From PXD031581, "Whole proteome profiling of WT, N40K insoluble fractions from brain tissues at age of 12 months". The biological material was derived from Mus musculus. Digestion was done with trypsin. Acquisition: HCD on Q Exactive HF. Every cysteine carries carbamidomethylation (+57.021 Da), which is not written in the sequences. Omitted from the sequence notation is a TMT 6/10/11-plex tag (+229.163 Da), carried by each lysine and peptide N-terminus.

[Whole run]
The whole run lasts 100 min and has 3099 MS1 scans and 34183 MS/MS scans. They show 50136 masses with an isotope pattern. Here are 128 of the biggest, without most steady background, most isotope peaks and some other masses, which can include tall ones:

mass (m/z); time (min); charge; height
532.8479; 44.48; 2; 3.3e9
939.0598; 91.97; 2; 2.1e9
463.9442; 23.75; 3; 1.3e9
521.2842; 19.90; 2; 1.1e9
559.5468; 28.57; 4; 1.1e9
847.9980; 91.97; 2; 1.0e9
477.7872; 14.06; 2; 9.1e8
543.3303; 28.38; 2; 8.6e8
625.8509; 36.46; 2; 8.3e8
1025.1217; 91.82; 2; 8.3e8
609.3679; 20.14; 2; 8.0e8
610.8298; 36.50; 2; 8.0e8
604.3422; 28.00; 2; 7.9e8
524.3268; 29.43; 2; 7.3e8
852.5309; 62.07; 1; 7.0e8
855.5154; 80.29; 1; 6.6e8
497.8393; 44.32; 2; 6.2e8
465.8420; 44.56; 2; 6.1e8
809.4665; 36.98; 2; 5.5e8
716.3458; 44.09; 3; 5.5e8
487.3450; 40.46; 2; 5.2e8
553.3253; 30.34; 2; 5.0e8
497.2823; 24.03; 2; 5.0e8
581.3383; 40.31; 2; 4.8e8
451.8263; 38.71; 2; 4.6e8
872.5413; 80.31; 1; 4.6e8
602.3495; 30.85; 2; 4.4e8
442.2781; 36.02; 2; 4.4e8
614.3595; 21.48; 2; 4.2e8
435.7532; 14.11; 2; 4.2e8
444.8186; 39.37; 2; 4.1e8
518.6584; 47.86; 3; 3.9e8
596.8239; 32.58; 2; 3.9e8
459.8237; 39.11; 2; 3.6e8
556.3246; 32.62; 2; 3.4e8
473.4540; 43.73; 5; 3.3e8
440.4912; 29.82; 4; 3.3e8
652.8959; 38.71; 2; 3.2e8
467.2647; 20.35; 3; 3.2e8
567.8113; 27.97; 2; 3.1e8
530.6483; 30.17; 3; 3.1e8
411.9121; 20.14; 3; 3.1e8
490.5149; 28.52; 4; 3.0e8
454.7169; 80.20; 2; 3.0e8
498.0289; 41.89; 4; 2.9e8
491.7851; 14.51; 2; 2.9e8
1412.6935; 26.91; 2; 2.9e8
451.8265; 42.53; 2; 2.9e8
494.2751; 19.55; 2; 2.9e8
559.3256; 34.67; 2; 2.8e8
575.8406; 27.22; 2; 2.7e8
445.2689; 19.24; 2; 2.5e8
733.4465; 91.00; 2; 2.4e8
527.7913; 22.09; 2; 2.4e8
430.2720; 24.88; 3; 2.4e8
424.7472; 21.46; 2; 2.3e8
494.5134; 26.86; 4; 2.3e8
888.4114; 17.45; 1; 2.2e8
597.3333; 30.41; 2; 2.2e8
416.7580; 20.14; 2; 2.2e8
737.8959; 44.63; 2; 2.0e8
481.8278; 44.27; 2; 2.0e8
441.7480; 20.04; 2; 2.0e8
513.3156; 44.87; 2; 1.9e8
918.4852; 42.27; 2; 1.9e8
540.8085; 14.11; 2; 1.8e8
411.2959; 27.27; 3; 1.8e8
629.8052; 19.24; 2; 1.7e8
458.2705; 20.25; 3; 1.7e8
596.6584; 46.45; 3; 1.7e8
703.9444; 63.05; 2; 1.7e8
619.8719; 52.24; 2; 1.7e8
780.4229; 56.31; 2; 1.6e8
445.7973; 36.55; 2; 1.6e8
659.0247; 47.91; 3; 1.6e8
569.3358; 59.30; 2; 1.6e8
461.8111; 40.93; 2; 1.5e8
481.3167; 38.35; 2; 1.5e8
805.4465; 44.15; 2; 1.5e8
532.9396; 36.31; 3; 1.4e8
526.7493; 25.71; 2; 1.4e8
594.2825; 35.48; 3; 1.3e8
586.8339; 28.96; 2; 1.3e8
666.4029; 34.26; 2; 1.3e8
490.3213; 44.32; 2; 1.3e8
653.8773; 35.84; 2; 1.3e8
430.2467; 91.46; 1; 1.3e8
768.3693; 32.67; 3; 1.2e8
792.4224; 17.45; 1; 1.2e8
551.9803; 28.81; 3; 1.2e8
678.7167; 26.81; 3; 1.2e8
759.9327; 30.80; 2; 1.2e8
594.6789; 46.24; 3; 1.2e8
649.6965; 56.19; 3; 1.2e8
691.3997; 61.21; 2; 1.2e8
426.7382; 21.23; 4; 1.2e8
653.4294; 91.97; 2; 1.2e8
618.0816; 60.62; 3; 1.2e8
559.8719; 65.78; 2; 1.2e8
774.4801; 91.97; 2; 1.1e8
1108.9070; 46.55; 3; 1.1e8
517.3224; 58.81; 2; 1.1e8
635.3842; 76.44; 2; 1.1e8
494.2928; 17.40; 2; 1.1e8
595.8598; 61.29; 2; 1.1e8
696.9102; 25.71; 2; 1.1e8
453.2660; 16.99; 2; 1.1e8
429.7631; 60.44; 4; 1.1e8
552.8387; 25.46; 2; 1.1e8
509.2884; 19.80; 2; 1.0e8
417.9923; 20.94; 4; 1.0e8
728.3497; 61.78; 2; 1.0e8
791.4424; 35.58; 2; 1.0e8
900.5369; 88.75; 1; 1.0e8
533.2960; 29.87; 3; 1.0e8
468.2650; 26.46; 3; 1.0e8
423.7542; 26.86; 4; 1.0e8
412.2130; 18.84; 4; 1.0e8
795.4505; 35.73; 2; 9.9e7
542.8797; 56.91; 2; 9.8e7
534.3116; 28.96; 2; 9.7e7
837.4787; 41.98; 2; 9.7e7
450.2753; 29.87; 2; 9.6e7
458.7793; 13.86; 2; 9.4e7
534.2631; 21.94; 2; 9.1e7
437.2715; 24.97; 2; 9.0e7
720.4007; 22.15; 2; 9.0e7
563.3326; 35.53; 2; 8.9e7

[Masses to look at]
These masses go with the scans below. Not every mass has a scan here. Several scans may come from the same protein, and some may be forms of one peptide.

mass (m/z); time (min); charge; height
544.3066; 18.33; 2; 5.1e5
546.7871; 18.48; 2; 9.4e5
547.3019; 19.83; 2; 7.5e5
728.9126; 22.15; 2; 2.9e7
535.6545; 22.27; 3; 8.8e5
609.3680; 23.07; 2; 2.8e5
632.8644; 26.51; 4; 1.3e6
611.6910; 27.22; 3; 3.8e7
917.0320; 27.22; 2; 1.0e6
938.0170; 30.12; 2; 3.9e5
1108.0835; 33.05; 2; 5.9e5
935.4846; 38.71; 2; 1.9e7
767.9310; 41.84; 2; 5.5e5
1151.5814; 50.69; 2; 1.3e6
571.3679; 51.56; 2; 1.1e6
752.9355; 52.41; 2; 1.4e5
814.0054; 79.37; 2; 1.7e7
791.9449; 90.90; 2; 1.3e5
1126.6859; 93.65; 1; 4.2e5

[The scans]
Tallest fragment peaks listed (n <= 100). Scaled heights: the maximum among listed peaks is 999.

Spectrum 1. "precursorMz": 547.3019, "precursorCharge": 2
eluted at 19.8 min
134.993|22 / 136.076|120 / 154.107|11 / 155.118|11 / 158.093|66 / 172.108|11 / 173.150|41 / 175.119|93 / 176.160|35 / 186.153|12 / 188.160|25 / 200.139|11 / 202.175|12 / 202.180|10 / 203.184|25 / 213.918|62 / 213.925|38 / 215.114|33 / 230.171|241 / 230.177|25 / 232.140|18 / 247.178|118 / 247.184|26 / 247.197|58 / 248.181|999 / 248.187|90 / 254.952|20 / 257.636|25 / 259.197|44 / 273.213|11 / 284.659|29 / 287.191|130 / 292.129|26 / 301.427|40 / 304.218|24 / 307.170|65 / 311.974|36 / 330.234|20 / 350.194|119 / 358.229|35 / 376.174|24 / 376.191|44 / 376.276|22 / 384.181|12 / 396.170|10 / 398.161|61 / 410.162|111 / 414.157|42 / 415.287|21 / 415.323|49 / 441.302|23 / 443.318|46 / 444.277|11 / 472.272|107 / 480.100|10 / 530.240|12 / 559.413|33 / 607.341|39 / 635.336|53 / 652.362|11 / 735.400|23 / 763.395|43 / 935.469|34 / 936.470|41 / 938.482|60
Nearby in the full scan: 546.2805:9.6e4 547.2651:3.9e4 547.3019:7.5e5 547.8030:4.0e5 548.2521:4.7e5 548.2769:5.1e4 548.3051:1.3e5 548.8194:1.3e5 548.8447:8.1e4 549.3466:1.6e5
Identified fragments:
ion	m/z
y1 +R	175.119
y2 +G	232.140
b1 +G	287.191
b2 +A	358.229
b3 +N	472.272
b4 +Y	635.336
b5 +Q	763.395
y1-17	158.093
y2-17	215.114
a1	259.197
a2	330.234
a3	444.277
a4	607.341
a5	735.400
immonium Y	136.076
cleaved tag	230.171
Assignment: GANYQVGR (very strong)
Protein: Cytochrome b5 domain-containing protein 1 (Cyb5d1, Q5NCY3)

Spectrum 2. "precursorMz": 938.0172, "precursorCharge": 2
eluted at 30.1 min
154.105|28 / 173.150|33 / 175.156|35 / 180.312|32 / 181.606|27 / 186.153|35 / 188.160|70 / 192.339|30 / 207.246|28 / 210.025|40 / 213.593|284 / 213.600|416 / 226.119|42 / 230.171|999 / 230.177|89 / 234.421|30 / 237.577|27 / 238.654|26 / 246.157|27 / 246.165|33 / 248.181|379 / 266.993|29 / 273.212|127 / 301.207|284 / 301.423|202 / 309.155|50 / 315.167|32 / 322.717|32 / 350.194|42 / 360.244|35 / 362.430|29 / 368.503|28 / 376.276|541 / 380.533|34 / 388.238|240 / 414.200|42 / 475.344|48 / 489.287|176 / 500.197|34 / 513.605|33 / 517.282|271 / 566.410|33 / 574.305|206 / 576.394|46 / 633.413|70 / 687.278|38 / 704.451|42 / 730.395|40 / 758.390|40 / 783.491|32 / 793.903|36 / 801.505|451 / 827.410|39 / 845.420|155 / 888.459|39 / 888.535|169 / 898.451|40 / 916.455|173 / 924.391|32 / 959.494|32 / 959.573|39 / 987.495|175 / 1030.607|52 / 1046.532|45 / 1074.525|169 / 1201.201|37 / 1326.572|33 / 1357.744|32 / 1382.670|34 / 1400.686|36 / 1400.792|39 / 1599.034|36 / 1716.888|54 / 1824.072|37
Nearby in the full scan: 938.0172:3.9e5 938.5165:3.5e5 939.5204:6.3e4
Identified fragments:
ion	m/z
y1 +K	376.276
y2 +V	475.344
y3 +T	576.394
y4 +G	633.413
y5 +A	704.451
y6 +P	801.505
y7 +S	888.535
y8 +A	959.573
y9 +A	1030.607
b1 +A	301.207
b2 +S	388.238
b3 +E	517.282
b4 +G	574.305
b6 +PS	758.390
b7 +S	845.420
b8 +A	916.455
b9 +A	987.495
b10 +S	1074.525
b14	1400.686
y6-18	783.491
b7-18	827.410
b8-18	898.451
b14-18	1382.670
a1	273.212
a2	360.244
a3	489.287
a6	730.395
a8	888.459
a9	959.494
a10	1046.532
int(PAG)	226.119
int(PSSAA)	414.200
cleaved tag	230.171
Assignment: ASEGPSSAASPAGTVK (very strong)
Protein: Nucleolar pre-ribosomal-associated protein 1 (Urb1, Q571H0)

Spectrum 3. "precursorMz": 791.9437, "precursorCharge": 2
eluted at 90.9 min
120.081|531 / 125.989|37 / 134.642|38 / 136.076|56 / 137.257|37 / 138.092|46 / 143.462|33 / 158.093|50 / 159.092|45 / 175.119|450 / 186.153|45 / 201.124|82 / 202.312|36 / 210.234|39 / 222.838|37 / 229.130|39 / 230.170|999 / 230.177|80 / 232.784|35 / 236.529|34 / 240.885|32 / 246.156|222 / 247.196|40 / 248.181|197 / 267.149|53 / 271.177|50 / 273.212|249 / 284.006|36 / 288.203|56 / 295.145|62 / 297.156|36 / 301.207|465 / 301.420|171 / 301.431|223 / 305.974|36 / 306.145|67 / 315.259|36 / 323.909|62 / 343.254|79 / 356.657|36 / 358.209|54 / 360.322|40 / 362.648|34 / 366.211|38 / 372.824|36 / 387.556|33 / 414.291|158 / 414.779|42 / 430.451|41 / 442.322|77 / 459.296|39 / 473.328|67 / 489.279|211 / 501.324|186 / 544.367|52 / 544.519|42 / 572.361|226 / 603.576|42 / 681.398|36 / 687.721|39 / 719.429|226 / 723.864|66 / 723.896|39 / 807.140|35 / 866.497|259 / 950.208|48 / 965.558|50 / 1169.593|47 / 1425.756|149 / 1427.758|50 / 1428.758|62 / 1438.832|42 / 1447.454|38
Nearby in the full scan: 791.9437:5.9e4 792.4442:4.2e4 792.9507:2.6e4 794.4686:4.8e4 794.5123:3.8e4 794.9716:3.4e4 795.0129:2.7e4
Identified fragments:
ion	m/z
y1 +R	175.119
y2 +L	288.203
y4 +NS	489.279
y10	1169.593
b1 +A	301.207
b2 +L	414.291
b3 +S	501.324
b4 +A	572.361
b5 +F	719.429
b6 +F	866.497
b7 +V	965.558
y1-17	158.093
y2-17	271.177
y3-17	358.209
a1	273.212
a3	473.328
a4	544.367
int(LS)	201.124
int(FF-28)	267.149
int(FF)	295.145
int(SAF)	306.145
immonium F	120.081
cleaved tag	230.170
Assignment: ALSAFFVENSLR (very strong)
Protein: Conserved oligomeric Golgi complex subunit 6 (Cog6, Q8R3I3)

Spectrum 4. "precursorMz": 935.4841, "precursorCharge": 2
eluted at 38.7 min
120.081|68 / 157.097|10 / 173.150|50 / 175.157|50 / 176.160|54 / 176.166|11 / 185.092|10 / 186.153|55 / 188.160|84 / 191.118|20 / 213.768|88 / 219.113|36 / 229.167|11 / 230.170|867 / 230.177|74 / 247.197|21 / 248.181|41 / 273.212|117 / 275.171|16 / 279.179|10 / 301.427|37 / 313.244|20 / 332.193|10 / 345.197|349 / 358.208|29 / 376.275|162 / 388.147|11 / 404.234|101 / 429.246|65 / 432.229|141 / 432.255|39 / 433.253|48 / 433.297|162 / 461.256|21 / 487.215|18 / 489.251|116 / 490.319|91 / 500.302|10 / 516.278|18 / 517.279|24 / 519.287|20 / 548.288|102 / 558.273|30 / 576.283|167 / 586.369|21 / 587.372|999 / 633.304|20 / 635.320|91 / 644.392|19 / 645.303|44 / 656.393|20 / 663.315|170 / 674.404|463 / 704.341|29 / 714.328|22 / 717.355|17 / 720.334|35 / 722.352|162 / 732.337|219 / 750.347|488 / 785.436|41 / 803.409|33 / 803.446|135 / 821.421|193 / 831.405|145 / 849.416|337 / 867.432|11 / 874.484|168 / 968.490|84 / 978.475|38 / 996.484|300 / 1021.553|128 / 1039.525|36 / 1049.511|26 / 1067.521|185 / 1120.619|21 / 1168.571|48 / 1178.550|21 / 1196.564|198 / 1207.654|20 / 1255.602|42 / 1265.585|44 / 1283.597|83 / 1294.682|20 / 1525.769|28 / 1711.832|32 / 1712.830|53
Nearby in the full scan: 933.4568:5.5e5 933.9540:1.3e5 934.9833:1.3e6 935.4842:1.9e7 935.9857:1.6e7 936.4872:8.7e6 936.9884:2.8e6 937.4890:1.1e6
Identified fragments:
ion	m/z
y1 +K	376.275
y2 +G	433.297
y3 +G	490.319
y4 +P	587.372
y5 +S	674.404
y6 +E	803.446
y7 +A	874.484
y8 +F	1021.553
y9 +V	1120.619
y10 +S	1207.654
y11 +S	1294.682
y14 +SGS	1525.769
b1 +D	345.197
b2 +S	432.229
b3 +G	489.251
b4 +S	576.283
b5 +S	663.315
b6 +S	750.347
b7 +V	849.416
b8 +F	996.484
b9 +A	1067.521
b10 +E	1196.564
b11 +S	1283.597
y5-18	656.393
y6-18	785.436
b4-18	558.273
b5-18	645.303
b6-18	732.337
b7-18	831.405
b8-18	978.475
b9-18	1049.511
b10-18	1178.550
b11-18	1265.585
a2	404.234
a3	461.256
a4	548.288
a5	635.320
a6	722.352
a7	821.421
a8	968.490
a9	1039.525
a10	1168.571
a11	1255.602
int(SP-28)	157.097
int(SP)	185.092
int(FA-28)	191.118
int(FA)	219.113
immonium F	120.081
cleaved tag	230.170
Assignment: DSGSSSVFAESPGGK (very strong)
Protein: SRC kinase signaling inhibitor 1 (Srcin1, Q9QWI6)

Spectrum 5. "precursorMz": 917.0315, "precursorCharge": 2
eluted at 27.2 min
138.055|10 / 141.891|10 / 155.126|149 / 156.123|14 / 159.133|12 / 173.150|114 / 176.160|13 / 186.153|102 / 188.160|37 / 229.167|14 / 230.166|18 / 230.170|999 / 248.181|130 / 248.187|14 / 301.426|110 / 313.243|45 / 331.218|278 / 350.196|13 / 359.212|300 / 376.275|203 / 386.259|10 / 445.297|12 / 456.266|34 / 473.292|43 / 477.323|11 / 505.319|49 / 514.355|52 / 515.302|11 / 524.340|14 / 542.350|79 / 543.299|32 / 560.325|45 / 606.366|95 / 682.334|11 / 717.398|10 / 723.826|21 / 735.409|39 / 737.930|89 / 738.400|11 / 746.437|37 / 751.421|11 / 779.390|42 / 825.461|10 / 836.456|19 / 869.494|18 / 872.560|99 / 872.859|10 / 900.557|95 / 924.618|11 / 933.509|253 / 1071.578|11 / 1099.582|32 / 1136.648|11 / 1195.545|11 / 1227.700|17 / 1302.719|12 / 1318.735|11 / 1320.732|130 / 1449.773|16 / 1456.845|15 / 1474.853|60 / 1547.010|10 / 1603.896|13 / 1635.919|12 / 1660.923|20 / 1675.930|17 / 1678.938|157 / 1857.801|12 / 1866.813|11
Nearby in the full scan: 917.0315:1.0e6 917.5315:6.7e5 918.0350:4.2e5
Identified fragments:
ion	m/z
y1 +K	376.275
y2 +E	505.319
y3 +T	606.366
y4 +E	735.409
y5 +T	836.456
y6 +P	933.509
y9 +PSK	1474.853
y9^2	737.930
b1 +E	359.212
b2 +P	456.266
b3 +S	543.299
b4 +K	900.557
b7 +PTE	1227.700
y4-18	717.398
y9-18	1456.845
a1	331.218
a3	515.302
a4	872.560
int(PSK-18)	524.340
int(PSK)	542.350
int(PSKPTE)	869.494
cleaved tag	230.170
Assignment: EPSKPTETEK (very strong)
Protein: Neurofilament heavy polypeptide (Nefh, P19246)

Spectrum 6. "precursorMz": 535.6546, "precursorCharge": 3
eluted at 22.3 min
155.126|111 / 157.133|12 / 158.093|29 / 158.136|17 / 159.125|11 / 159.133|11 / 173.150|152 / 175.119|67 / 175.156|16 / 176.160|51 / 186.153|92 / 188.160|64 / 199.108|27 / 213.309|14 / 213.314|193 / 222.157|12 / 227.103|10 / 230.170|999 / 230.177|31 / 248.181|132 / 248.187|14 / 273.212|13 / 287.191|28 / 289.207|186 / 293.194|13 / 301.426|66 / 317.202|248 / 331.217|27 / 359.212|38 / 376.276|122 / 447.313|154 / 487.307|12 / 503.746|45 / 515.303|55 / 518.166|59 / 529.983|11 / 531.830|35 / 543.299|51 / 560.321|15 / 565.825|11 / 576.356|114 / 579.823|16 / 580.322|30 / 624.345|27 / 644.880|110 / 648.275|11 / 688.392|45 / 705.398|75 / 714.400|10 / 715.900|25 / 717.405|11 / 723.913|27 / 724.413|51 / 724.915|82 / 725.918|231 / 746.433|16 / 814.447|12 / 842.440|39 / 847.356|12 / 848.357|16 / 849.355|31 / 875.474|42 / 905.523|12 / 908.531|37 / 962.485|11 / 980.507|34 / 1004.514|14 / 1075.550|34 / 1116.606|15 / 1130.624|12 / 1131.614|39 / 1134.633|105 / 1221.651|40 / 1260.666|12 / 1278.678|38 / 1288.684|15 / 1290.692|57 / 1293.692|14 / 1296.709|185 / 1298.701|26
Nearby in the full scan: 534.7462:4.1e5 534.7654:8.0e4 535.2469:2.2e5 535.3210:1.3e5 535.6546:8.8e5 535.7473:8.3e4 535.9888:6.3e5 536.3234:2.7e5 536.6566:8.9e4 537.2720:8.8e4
Identified fragments:
ion	m/z
y1 +K	376.276
y2 +A	447.313
y3 +E	576.356
y4 +E	705.398
y5^2 +K	531.830
y7^2 +PE	644.880
b1 +S	317.202
b3 +PE	543.299
b5^2 +KE	515.303
b6^2 +E	579.823
a1	289.207
precursor-17^3	529.983
int(PEKEE)	842.440
cleaved tag	230.170
Assignment: SPEKEEAK (very strong)
Protein: Neurofilament heavy polypeptide (Nefh, P19246)

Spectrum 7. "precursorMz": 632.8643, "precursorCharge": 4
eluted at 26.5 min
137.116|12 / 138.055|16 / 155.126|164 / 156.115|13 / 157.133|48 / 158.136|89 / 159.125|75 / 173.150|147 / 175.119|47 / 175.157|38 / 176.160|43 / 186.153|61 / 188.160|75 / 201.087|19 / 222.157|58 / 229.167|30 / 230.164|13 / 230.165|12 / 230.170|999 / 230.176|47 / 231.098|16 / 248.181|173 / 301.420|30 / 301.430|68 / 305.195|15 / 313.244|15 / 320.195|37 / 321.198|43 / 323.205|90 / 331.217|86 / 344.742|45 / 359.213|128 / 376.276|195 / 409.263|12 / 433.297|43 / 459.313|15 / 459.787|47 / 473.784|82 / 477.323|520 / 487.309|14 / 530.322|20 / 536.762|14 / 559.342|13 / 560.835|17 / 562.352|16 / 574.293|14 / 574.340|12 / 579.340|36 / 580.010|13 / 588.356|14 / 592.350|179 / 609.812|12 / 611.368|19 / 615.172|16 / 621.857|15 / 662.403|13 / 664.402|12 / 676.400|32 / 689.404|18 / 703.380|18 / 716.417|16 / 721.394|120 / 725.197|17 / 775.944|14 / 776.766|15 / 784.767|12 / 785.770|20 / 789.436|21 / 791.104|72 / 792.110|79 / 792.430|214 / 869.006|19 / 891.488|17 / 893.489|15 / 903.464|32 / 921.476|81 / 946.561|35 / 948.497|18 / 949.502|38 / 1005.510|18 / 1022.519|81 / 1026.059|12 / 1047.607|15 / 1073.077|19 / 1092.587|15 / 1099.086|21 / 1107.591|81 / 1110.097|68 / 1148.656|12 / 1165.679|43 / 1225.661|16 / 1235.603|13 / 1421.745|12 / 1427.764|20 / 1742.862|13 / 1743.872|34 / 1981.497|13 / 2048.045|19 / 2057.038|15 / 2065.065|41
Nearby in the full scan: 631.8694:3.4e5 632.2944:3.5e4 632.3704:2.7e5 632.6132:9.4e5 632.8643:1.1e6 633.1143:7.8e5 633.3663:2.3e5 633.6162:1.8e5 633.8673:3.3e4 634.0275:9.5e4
Identified fragments:
ion	m/z
y1 +K	376.276
y2 +T	477.323
y3 +D	592.350
y4 +E	721.394
y5 +A	792.430
y6 +E	921.476
y7 +T	1022.519
b1 +E	359.213
b3^2 +KT	409.263
b4 +E	946.561
b4^2	473.784
b5 +T	1047.607
b6 +T	1148.656
b9^3 +KTE	579.340
b12^2 +AED	1026.059
y2-18	459.313
y3-18	574.340
y4-18	703.380
y6-18	903.464
a1	331.217
int(KTE)	588.356
int(KTET)	689.404
cleaved tag	230.170
Assignment: EKTETTKTEAEDTK with an M+1 precursor (very strong)
Protein: Neurofilament heavy polypeptide (Nefh, P19246)

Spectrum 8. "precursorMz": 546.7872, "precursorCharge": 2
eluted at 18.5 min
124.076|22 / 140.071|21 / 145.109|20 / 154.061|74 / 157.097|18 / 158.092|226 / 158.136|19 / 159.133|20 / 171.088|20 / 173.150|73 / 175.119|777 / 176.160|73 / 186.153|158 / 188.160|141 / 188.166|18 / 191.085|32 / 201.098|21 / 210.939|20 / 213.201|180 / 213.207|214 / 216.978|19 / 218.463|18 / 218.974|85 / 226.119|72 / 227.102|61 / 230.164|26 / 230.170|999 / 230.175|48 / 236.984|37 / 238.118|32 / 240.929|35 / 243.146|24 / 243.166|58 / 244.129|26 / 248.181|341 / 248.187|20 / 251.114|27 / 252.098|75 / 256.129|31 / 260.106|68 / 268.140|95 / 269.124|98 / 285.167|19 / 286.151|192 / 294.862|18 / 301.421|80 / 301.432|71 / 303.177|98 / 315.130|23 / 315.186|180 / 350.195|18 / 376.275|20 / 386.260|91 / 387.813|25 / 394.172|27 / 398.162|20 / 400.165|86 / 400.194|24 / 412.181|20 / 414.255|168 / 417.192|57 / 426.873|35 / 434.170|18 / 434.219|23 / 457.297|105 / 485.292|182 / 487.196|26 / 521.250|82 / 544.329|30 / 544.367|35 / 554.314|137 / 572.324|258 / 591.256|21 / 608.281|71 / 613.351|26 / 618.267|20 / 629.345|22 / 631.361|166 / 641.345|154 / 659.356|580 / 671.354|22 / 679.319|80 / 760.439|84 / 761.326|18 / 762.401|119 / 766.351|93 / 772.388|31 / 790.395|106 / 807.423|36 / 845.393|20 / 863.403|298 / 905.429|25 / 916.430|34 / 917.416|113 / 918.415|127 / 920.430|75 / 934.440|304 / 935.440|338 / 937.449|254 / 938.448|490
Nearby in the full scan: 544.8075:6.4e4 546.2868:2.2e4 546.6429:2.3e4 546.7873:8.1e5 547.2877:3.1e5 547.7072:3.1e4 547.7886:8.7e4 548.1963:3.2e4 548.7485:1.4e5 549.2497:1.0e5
Identified fragments:
ion	m/z
y1 +R	175.119
y2 +Q	303.177
y3 +M	434.219
y4 +S	521.250
y5 +S	608.281
y6 +A	679.319
y7 +S	766.351
b2 +PS	414.255
b3 +A	485.292
b4 +S	572.324
b5 +S	659.356
b6 +M	790.395
y1-17	158.092
y2-18	285.167
y2-17	286.151
y3-17	417.192
y5-17	591.256
b4-18	554.314
b5-18	641.345
b6-18	772.388
a2	386.260
a3	457.297
a4	544.329
a5	631.361
a6	762.401
int(SSMQ)	434.170
cleaved tag	230.170
Assignment: PSASSMQR (very strong)
Protein: Spectrin beta chain (Sptbn4, Q8VIE5)

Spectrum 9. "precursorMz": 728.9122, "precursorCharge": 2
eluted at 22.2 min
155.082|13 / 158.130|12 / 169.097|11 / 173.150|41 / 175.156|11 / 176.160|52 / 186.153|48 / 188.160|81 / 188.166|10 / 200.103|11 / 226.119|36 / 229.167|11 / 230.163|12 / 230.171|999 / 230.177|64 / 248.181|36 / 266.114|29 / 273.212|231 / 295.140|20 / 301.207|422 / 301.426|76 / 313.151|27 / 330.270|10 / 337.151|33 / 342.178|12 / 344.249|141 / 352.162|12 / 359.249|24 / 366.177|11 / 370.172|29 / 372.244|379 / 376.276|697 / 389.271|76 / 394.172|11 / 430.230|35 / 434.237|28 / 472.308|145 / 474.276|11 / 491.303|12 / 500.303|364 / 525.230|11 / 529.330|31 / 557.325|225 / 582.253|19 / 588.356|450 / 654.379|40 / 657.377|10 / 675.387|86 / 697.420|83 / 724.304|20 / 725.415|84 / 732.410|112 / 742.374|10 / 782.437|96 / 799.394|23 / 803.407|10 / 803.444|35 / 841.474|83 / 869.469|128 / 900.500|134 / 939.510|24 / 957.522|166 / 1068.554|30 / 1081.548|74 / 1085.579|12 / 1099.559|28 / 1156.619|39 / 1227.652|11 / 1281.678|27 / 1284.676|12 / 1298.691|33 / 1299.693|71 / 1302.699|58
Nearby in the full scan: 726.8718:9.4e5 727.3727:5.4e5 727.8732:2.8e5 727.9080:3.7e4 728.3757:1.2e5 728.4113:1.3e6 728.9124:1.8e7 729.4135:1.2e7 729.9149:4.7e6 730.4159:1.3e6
Identified fragments:
ion	m/z
y1 +K	376.276
y2 +D	491.303
y3 +P	588.356
y4 +S	675.387
y5 +G	732.410
y6 +A	803.444
y7 +P	900.500
y8 +G	957.522
y9 +Q	1085.579
y10 +A	1156.619
b1 +A	301.207
b2 +A	372.244
b3 +Q	500.303
b4 +G	557.325
b5 +P	654.379
b6 +A	725.415
b7 +G	782.437
b8 +S	869.469
b10 +PD	1081.548
y1-17	359.249
y2-17	474.276
y4-18	657.377
y8-18	939.510
y9-17	1068.554
a1	273.212
a2	344.249
a3	472.308
a4	529.330
a6	697.420
a8	841.474
int(GP)	155.082
int(PA)	169.097
int(AQ)	200.103
int(GPA)	226.119
int(PAGS)	313.151
int(PAGSPD)	525.230
cleaved tag	230.171
Assignment: AAQGPAGSPDK (very strong)
Protein: SRC kinase signaling inhibitor 1 (Srcin1, Q9QWI6)

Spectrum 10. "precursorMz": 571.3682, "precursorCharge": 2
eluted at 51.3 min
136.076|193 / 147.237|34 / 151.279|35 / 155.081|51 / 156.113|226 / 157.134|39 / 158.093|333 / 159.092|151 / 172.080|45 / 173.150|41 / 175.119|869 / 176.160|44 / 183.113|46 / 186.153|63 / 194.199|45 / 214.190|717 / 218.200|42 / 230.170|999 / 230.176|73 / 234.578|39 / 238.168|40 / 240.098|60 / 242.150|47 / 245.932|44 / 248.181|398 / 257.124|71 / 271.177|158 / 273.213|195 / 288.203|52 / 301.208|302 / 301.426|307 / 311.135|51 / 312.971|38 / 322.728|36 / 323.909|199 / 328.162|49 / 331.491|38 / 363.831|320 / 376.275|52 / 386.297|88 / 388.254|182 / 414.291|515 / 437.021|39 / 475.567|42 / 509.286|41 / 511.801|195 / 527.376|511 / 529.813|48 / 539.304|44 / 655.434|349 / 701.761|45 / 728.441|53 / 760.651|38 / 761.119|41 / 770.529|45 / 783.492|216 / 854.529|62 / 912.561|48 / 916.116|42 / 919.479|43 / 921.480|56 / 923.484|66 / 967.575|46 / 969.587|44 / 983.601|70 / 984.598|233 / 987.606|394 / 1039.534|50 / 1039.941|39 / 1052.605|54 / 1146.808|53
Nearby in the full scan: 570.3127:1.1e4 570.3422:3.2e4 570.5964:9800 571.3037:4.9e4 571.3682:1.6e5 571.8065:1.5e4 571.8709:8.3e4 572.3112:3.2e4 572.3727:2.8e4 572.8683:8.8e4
Identified fragments:
ion	m/z
y1 +R	175.119
y2 +L	288.203
y6	728.441
b1 +A	301.208
b2 +L	414.291
b3 +L	527.376
b4 +Q	655.434
b5 +Q	783.492
b6 +A	854.529
y1-17	158.093
y2-17	271.177
a1	273.213
a2	386.297
int(QQA)	328.162
cleaved tag	230.170
Assignment: ALLQQALR (very strong)
Protein: Spectrin beta chain (Sptbn4, Q8VIE5)

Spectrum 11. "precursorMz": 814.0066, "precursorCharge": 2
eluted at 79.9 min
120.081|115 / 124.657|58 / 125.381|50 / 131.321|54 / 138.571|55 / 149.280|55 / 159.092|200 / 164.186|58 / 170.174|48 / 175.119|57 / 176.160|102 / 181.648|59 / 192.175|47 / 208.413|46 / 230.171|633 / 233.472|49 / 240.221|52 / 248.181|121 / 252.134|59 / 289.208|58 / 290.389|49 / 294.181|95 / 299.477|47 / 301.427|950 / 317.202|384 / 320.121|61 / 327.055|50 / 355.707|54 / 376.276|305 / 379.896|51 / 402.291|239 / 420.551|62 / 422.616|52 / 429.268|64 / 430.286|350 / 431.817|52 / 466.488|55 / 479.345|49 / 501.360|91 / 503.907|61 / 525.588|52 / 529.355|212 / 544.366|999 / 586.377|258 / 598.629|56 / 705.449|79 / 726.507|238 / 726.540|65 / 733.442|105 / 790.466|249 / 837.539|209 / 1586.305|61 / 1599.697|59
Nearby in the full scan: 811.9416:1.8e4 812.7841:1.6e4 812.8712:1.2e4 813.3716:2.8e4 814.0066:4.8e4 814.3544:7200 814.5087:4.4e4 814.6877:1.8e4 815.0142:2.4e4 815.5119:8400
Identified fragments:
ion	m/z
y1 +K	376.276
y3 +PA	544.366
y6 +PPV	837.539
b1 +S	317.202
b2 +L	430.286
b3 +V	529.355
b4 +G	586.377
b5 +F	733.442
b6 +G	790.466
a1	289.208
a2	402.291
a3	501.360
a5	705.449
int(GPP)	252.134
int(PPV)	294.181
immonium F	120.081
cleaved tag	230.171
Assignment: SLVGFGPPVPAK (very strong)
Protein: SRC kinase signaling inhibitor 1 (Srcin1, Q9QWI6)

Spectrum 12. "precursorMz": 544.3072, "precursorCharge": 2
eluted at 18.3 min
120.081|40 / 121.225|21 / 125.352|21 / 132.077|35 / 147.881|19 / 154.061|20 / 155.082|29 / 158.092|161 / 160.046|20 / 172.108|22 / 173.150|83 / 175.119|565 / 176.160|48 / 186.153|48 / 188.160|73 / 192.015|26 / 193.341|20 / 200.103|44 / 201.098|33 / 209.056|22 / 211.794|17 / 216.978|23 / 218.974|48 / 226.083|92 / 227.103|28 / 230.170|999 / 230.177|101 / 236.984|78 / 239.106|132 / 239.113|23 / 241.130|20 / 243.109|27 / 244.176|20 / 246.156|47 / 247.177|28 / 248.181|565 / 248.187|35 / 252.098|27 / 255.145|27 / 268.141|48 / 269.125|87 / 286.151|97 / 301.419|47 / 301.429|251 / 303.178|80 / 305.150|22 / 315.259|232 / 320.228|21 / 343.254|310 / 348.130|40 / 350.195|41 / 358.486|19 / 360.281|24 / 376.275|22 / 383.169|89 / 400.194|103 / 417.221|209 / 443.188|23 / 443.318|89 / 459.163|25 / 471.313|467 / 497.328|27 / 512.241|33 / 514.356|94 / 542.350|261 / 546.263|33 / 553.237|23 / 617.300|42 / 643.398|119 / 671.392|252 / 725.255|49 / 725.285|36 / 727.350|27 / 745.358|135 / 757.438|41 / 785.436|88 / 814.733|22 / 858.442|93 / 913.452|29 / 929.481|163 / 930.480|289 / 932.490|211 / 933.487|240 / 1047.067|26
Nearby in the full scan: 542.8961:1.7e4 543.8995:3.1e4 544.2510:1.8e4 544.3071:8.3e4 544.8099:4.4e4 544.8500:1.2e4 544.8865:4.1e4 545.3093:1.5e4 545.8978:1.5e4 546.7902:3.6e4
Identified fragments:
ion	m/z
y1 +R	175.119
y2 +Q	303.178
y3 +N	417.221
y4 +E	546.263
y5 +A	617.300
y6 +Q	745.358
b1 +L	343.254
b2 +Q	471.313
b3 +A	542.350
b4 +E	671.392
b5 +N	785.436
y1-17	158.092
y2-17	286.151
y3-17	400.194
y6-18	727.350
a1	315.259
a2	443.318
a3	514.356
a4	643.398
a5	757.438
int(QAEN)	443.188
cleaved tag	230.170
Assignment: LQAENQR (very strong)
Protein: Conserved oligomeric Golgi complex subunit 6 (Cog6, Q8R3I3)

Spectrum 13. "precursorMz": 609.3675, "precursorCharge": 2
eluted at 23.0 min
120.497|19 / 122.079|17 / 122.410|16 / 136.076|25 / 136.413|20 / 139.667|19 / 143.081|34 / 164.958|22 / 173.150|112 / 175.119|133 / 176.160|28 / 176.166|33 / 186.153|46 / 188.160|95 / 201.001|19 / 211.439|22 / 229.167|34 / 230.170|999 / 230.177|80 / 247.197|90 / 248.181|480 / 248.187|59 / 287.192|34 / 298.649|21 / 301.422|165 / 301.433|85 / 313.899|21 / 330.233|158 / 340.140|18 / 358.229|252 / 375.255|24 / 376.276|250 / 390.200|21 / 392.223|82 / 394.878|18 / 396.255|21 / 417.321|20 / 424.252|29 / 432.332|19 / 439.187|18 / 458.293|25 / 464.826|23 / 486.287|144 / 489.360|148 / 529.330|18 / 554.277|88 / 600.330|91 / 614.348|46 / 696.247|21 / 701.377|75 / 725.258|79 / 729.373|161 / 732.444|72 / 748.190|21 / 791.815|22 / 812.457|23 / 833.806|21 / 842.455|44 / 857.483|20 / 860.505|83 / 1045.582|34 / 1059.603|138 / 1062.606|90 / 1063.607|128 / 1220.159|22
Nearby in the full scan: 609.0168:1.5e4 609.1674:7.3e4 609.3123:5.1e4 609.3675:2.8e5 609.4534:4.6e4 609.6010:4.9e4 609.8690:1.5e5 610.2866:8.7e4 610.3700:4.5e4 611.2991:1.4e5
Identified fragments:
ion	m/z
y1 +K	376.276
y2 +I	489.360
y4 +NE	732.444
y6 +GA	860.505
b1 +Q	358.229
b3 +GA	486.287
b4 +N	600.330
b5 +E	729.373
b6 +I	842.455
a1	330.233
a3	458.293
a5	701.377
cleaved tag	230.170
Assignment: QGANEIK (strong)
Protein: Homeobox-containing protein 1 (Hmbox1, Q8BJA3)

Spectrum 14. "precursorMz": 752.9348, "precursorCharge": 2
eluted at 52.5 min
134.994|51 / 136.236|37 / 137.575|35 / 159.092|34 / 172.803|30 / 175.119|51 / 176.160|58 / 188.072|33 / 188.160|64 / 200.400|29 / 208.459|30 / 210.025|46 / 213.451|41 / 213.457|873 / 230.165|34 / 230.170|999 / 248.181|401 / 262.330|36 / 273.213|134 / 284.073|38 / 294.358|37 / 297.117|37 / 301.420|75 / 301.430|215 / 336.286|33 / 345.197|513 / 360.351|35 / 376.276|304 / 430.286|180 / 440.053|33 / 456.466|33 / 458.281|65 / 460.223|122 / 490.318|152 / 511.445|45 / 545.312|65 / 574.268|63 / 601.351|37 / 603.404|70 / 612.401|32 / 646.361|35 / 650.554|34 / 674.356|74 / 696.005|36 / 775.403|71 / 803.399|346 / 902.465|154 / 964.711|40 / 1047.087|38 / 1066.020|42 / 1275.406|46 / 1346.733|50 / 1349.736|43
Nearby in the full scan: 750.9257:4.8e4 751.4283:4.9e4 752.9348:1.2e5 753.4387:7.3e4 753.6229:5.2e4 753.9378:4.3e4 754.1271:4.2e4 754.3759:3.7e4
Identified fragments:
ion	m/z
y1 +K	376.276
y2 +N	490.318
y3 +L	603.404
b1 +D	345.197
b2 +I	458.281
b3 +S	545.312
b4 +E	674.356
b5 +E	803.399
b6 +V	902.465
a2	430.286
a4	646.361
a5	775.403
cleaved tag	230.170
Assignment: DISEEVLNK (very strong)
Protein: Sulfotransferase 1C1 (Sult1c1, Q80VR3)

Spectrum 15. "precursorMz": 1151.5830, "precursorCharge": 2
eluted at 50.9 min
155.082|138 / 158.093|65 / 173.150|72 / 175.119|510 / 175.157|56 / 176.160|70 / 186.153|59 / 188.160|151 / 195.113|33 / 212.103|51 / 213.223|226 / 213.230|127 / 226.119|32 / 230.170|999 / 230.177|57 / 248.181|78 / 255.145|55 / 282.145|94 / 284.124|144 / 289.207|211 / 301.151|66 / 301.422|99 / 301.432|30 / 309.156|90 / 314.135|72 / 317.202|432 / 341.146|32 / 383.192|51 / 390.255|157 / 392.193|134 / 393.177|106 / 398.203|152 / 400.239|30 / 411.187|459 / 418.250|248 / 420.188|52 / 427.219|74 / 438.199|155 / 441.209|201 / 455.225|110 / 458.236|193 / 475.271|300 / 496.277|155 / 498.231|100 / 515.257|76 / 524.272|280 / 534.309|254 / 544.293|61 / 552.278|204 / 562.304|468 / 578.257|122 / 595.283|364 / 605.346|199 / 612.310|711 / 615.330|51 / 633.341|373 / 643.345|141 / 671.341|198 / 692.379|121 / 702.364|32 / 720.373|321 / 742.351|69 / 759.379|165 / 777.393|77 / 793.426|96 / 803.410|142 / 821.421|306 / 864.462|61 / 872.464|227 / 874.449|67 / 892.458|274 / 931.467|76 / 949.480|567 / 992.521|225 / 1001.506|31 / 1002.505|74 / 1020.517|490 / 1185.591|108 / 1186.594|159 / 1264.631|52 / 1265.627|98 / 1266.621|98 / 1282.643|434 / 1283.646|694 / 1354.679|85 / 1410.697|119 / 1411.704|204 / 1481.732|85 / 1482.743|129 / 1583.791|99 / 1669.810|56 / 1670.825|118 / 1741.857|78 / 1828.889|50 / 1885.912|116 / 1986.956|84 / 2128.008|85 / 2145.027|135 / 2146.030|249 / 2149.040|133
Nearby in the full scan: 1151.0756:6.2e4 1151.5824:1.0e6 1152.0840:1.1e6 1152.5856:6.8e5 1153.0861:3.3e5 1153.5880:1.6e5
Identified fragments:
ion	m/z
y1 +R	175.119
y4 +PGE	458.236
y5 +G	515.257
y6 +P	612.310
y7 +F	759.379
y8 +L	872.464
y9 +E	1001.506
y11 +PS	1185.591
y12 +P	1282.643
y14 +GA	1410.697
y15 +A	1481.732
y17 +ST	1669.810
b1 +S	317.202
b2 +T	418.250
b3 +G	475.271
b4 +S	562.304
b5 +A	633.341
b6 +S	720.373
b7 +T	821.421
b8 +A	892.458
b9 +G	949.480
b10 +A	1020.517
y1-17	158.093
y4-17	441.209
y5-17	498.231
y6-17	595.283
y7-17	742.351
y12-18	1264.631
y12-17	1265.627
b2-18	400.239
b4-18	544.293
b5-18	615.330
b6-18	702.364
b7-18	803.410
b8-18	874.449
b9-18	931.467
b10-18	1002.505
b13-18	1283.646
a1	289.207
a2	390.255
a4	534.309
a5	605.346
a6	692.379
a7	793.426
a8	864.462
a10	992.521
int(PG)	155.082
int(PP)	195.113
int(GPG)	212.103
int(GAP)	226.119
int(PPS)	282.145
int(PGE)	284.124
int(TAGA)	301.151
int(PGPG)	309.156
int(PSE)	314.135
int(GPGE)	341.146
int(PPSE)	411.187
int(PSEL)	427.219
int(PGPGE)	438.199
int(PPSEL)	524.272
int(PPSELF)	671.341
cleaved tag	230.170
y11 13C	1186.594
y12-17 13C	1266.621
y15 13C	1482.743
Assignment: STGSASTAGAPPSELFPGPGER (very strong)
Protein: SRC kinase signaling inhibitor 1 (Srcin1, Q9QWI6)

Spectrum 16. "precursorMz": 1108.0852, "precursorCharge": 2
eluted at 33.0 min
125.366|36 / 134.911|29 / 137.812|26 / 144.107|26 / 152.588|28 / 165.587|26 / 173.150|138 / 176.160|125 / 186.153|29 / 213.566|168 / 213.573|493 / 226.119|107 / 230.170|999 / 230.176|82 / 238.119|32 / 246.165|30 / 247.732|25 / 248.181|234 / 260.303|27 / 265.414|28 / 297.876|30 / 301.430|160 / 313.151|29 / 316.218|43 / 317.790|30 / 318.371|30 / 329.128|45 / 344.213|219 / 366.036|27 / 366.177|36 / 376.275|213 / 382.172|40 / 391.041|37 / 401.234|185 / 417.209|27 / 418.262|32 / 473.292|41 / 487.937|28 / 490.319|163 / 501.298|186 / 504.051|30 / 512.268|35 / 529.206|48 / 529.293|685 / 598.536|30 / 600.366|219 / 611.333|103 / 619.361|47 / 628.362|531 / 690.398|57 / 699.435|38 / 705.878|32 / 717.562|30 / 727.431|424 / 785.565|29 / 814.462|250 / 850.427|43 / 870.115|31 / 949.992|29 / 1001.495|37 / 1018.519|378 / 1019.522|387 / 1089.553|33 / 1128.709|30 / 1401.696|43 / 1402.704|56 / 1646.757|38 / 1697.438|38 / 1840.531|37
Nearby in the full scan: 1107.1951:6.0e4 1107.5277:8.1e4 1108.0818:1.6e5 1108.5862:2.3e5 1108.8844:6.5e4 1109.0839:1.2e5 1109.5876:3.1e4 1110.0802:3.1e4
Identified fragments:
ion	m/z
y1 +K	376.275
y2 +N	490.319
y3 +E	619.361
y4 +A	690.398
y5 +C	850.427
y7 +PA	1018.519
y8 +A	1089.553
y11 +PQS	1401.696
b1 +N	344.213
b2 +G	401.234
b3 +Q	529.293
b4 +V	628.362
b5 +V	727.431
b6 +S	814.462
y2-17	473.292
y7-17	1001.495
b3-17	512.268
b4-17	611.333
a1	316.218
a3	501.298
a4	600.366
a5	699.435
int(PQ)	226.119
int(SPQ)	313.151
int(PAC)	329.128
int(PACAE)	529.206
cleaved tag	230.170
y7 13C	1019.522
y11 13C	1402.704
Assignment: NGQVVSPQSAPACAENK (very strong)
Protein: Anion exchange protein (Slc4a10, R4H243)

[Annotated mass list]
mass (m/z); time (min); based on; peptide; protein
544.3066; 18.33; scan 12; LQAENQR; Cog6
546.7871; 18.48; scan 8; PSASSMQR; Sptbn4
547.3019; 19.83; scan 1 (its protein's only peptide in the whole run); GANYQVGR; Cyb5d1 (rests on one peptide)
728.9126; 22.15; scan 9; AAQGPAGSPDK; Srcin1
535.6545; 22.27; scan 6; SPEKEEAK; Nefh
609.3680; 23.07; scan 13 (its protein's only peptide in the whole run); QGANEIK; Hmbox1 (rests on one peptide)
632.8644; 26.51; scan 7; EKTETTKTEAEDTK with an M+1 precursor; Nefh
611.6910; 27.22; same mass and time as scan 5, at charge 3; EPSKPTETEK; Nefh
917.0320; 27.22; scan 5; EPSKPTETEK; Nefh
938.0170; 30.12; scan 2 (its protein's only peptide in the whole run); ASEGPSSAASPAGTVK; Urb1 (rests on one peptide)
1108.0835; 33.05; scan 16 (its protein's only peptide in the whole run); NGQVVSPQSAPACAENK; Slc4a10 (rests on one peptide)
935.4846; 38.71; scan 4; DSGSSSVFAESPGGK; Srcin1
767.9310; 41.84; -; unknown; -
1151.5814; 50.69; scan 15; STGSASTAGAPPSELFPGPGER; Srcin1
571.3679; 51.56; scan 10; ALLQQALR; Sptbn4
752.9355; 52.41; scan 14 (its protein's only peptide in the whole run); DISEEVLNK; Sult1c1 (rests on one peptide)
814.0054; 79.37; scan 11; SLVGFGPPVPAK; Srcin1
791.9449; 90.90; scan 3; ALSAFFVENSLR; Cog6
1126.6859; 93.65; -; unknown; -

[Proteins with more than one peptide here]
- Scans 3 and 12: 2 peptides of Conserved oligomeric Golgi complex subunit 6 (Cog6, Q8R3I3). These scans cover residues 59-70 and 139-145 of its 657 residues.
- Scans 4, 9, 11 and 15: 4 peptides of SRC kinase signaling inhibitor 1 (Srcin1, Q9QWI6). These scans cover residues 578-592, 595-628 and 1178-1188 of its 1250 residues.
- Scans 5, 6 and 7: 3 peptides of Neurofilament heavy polypeptide (Nefh, P19246). These scans cover residues 867-874, 983-996 and 999-1008 of its 1090 residues.
- Scans 8 and 10: 2 peptides of Spectrin beta chain (Sptbn4, Q8VIE5). These scans cover residues 709-716 and 1864-1871 of its 2561 residues.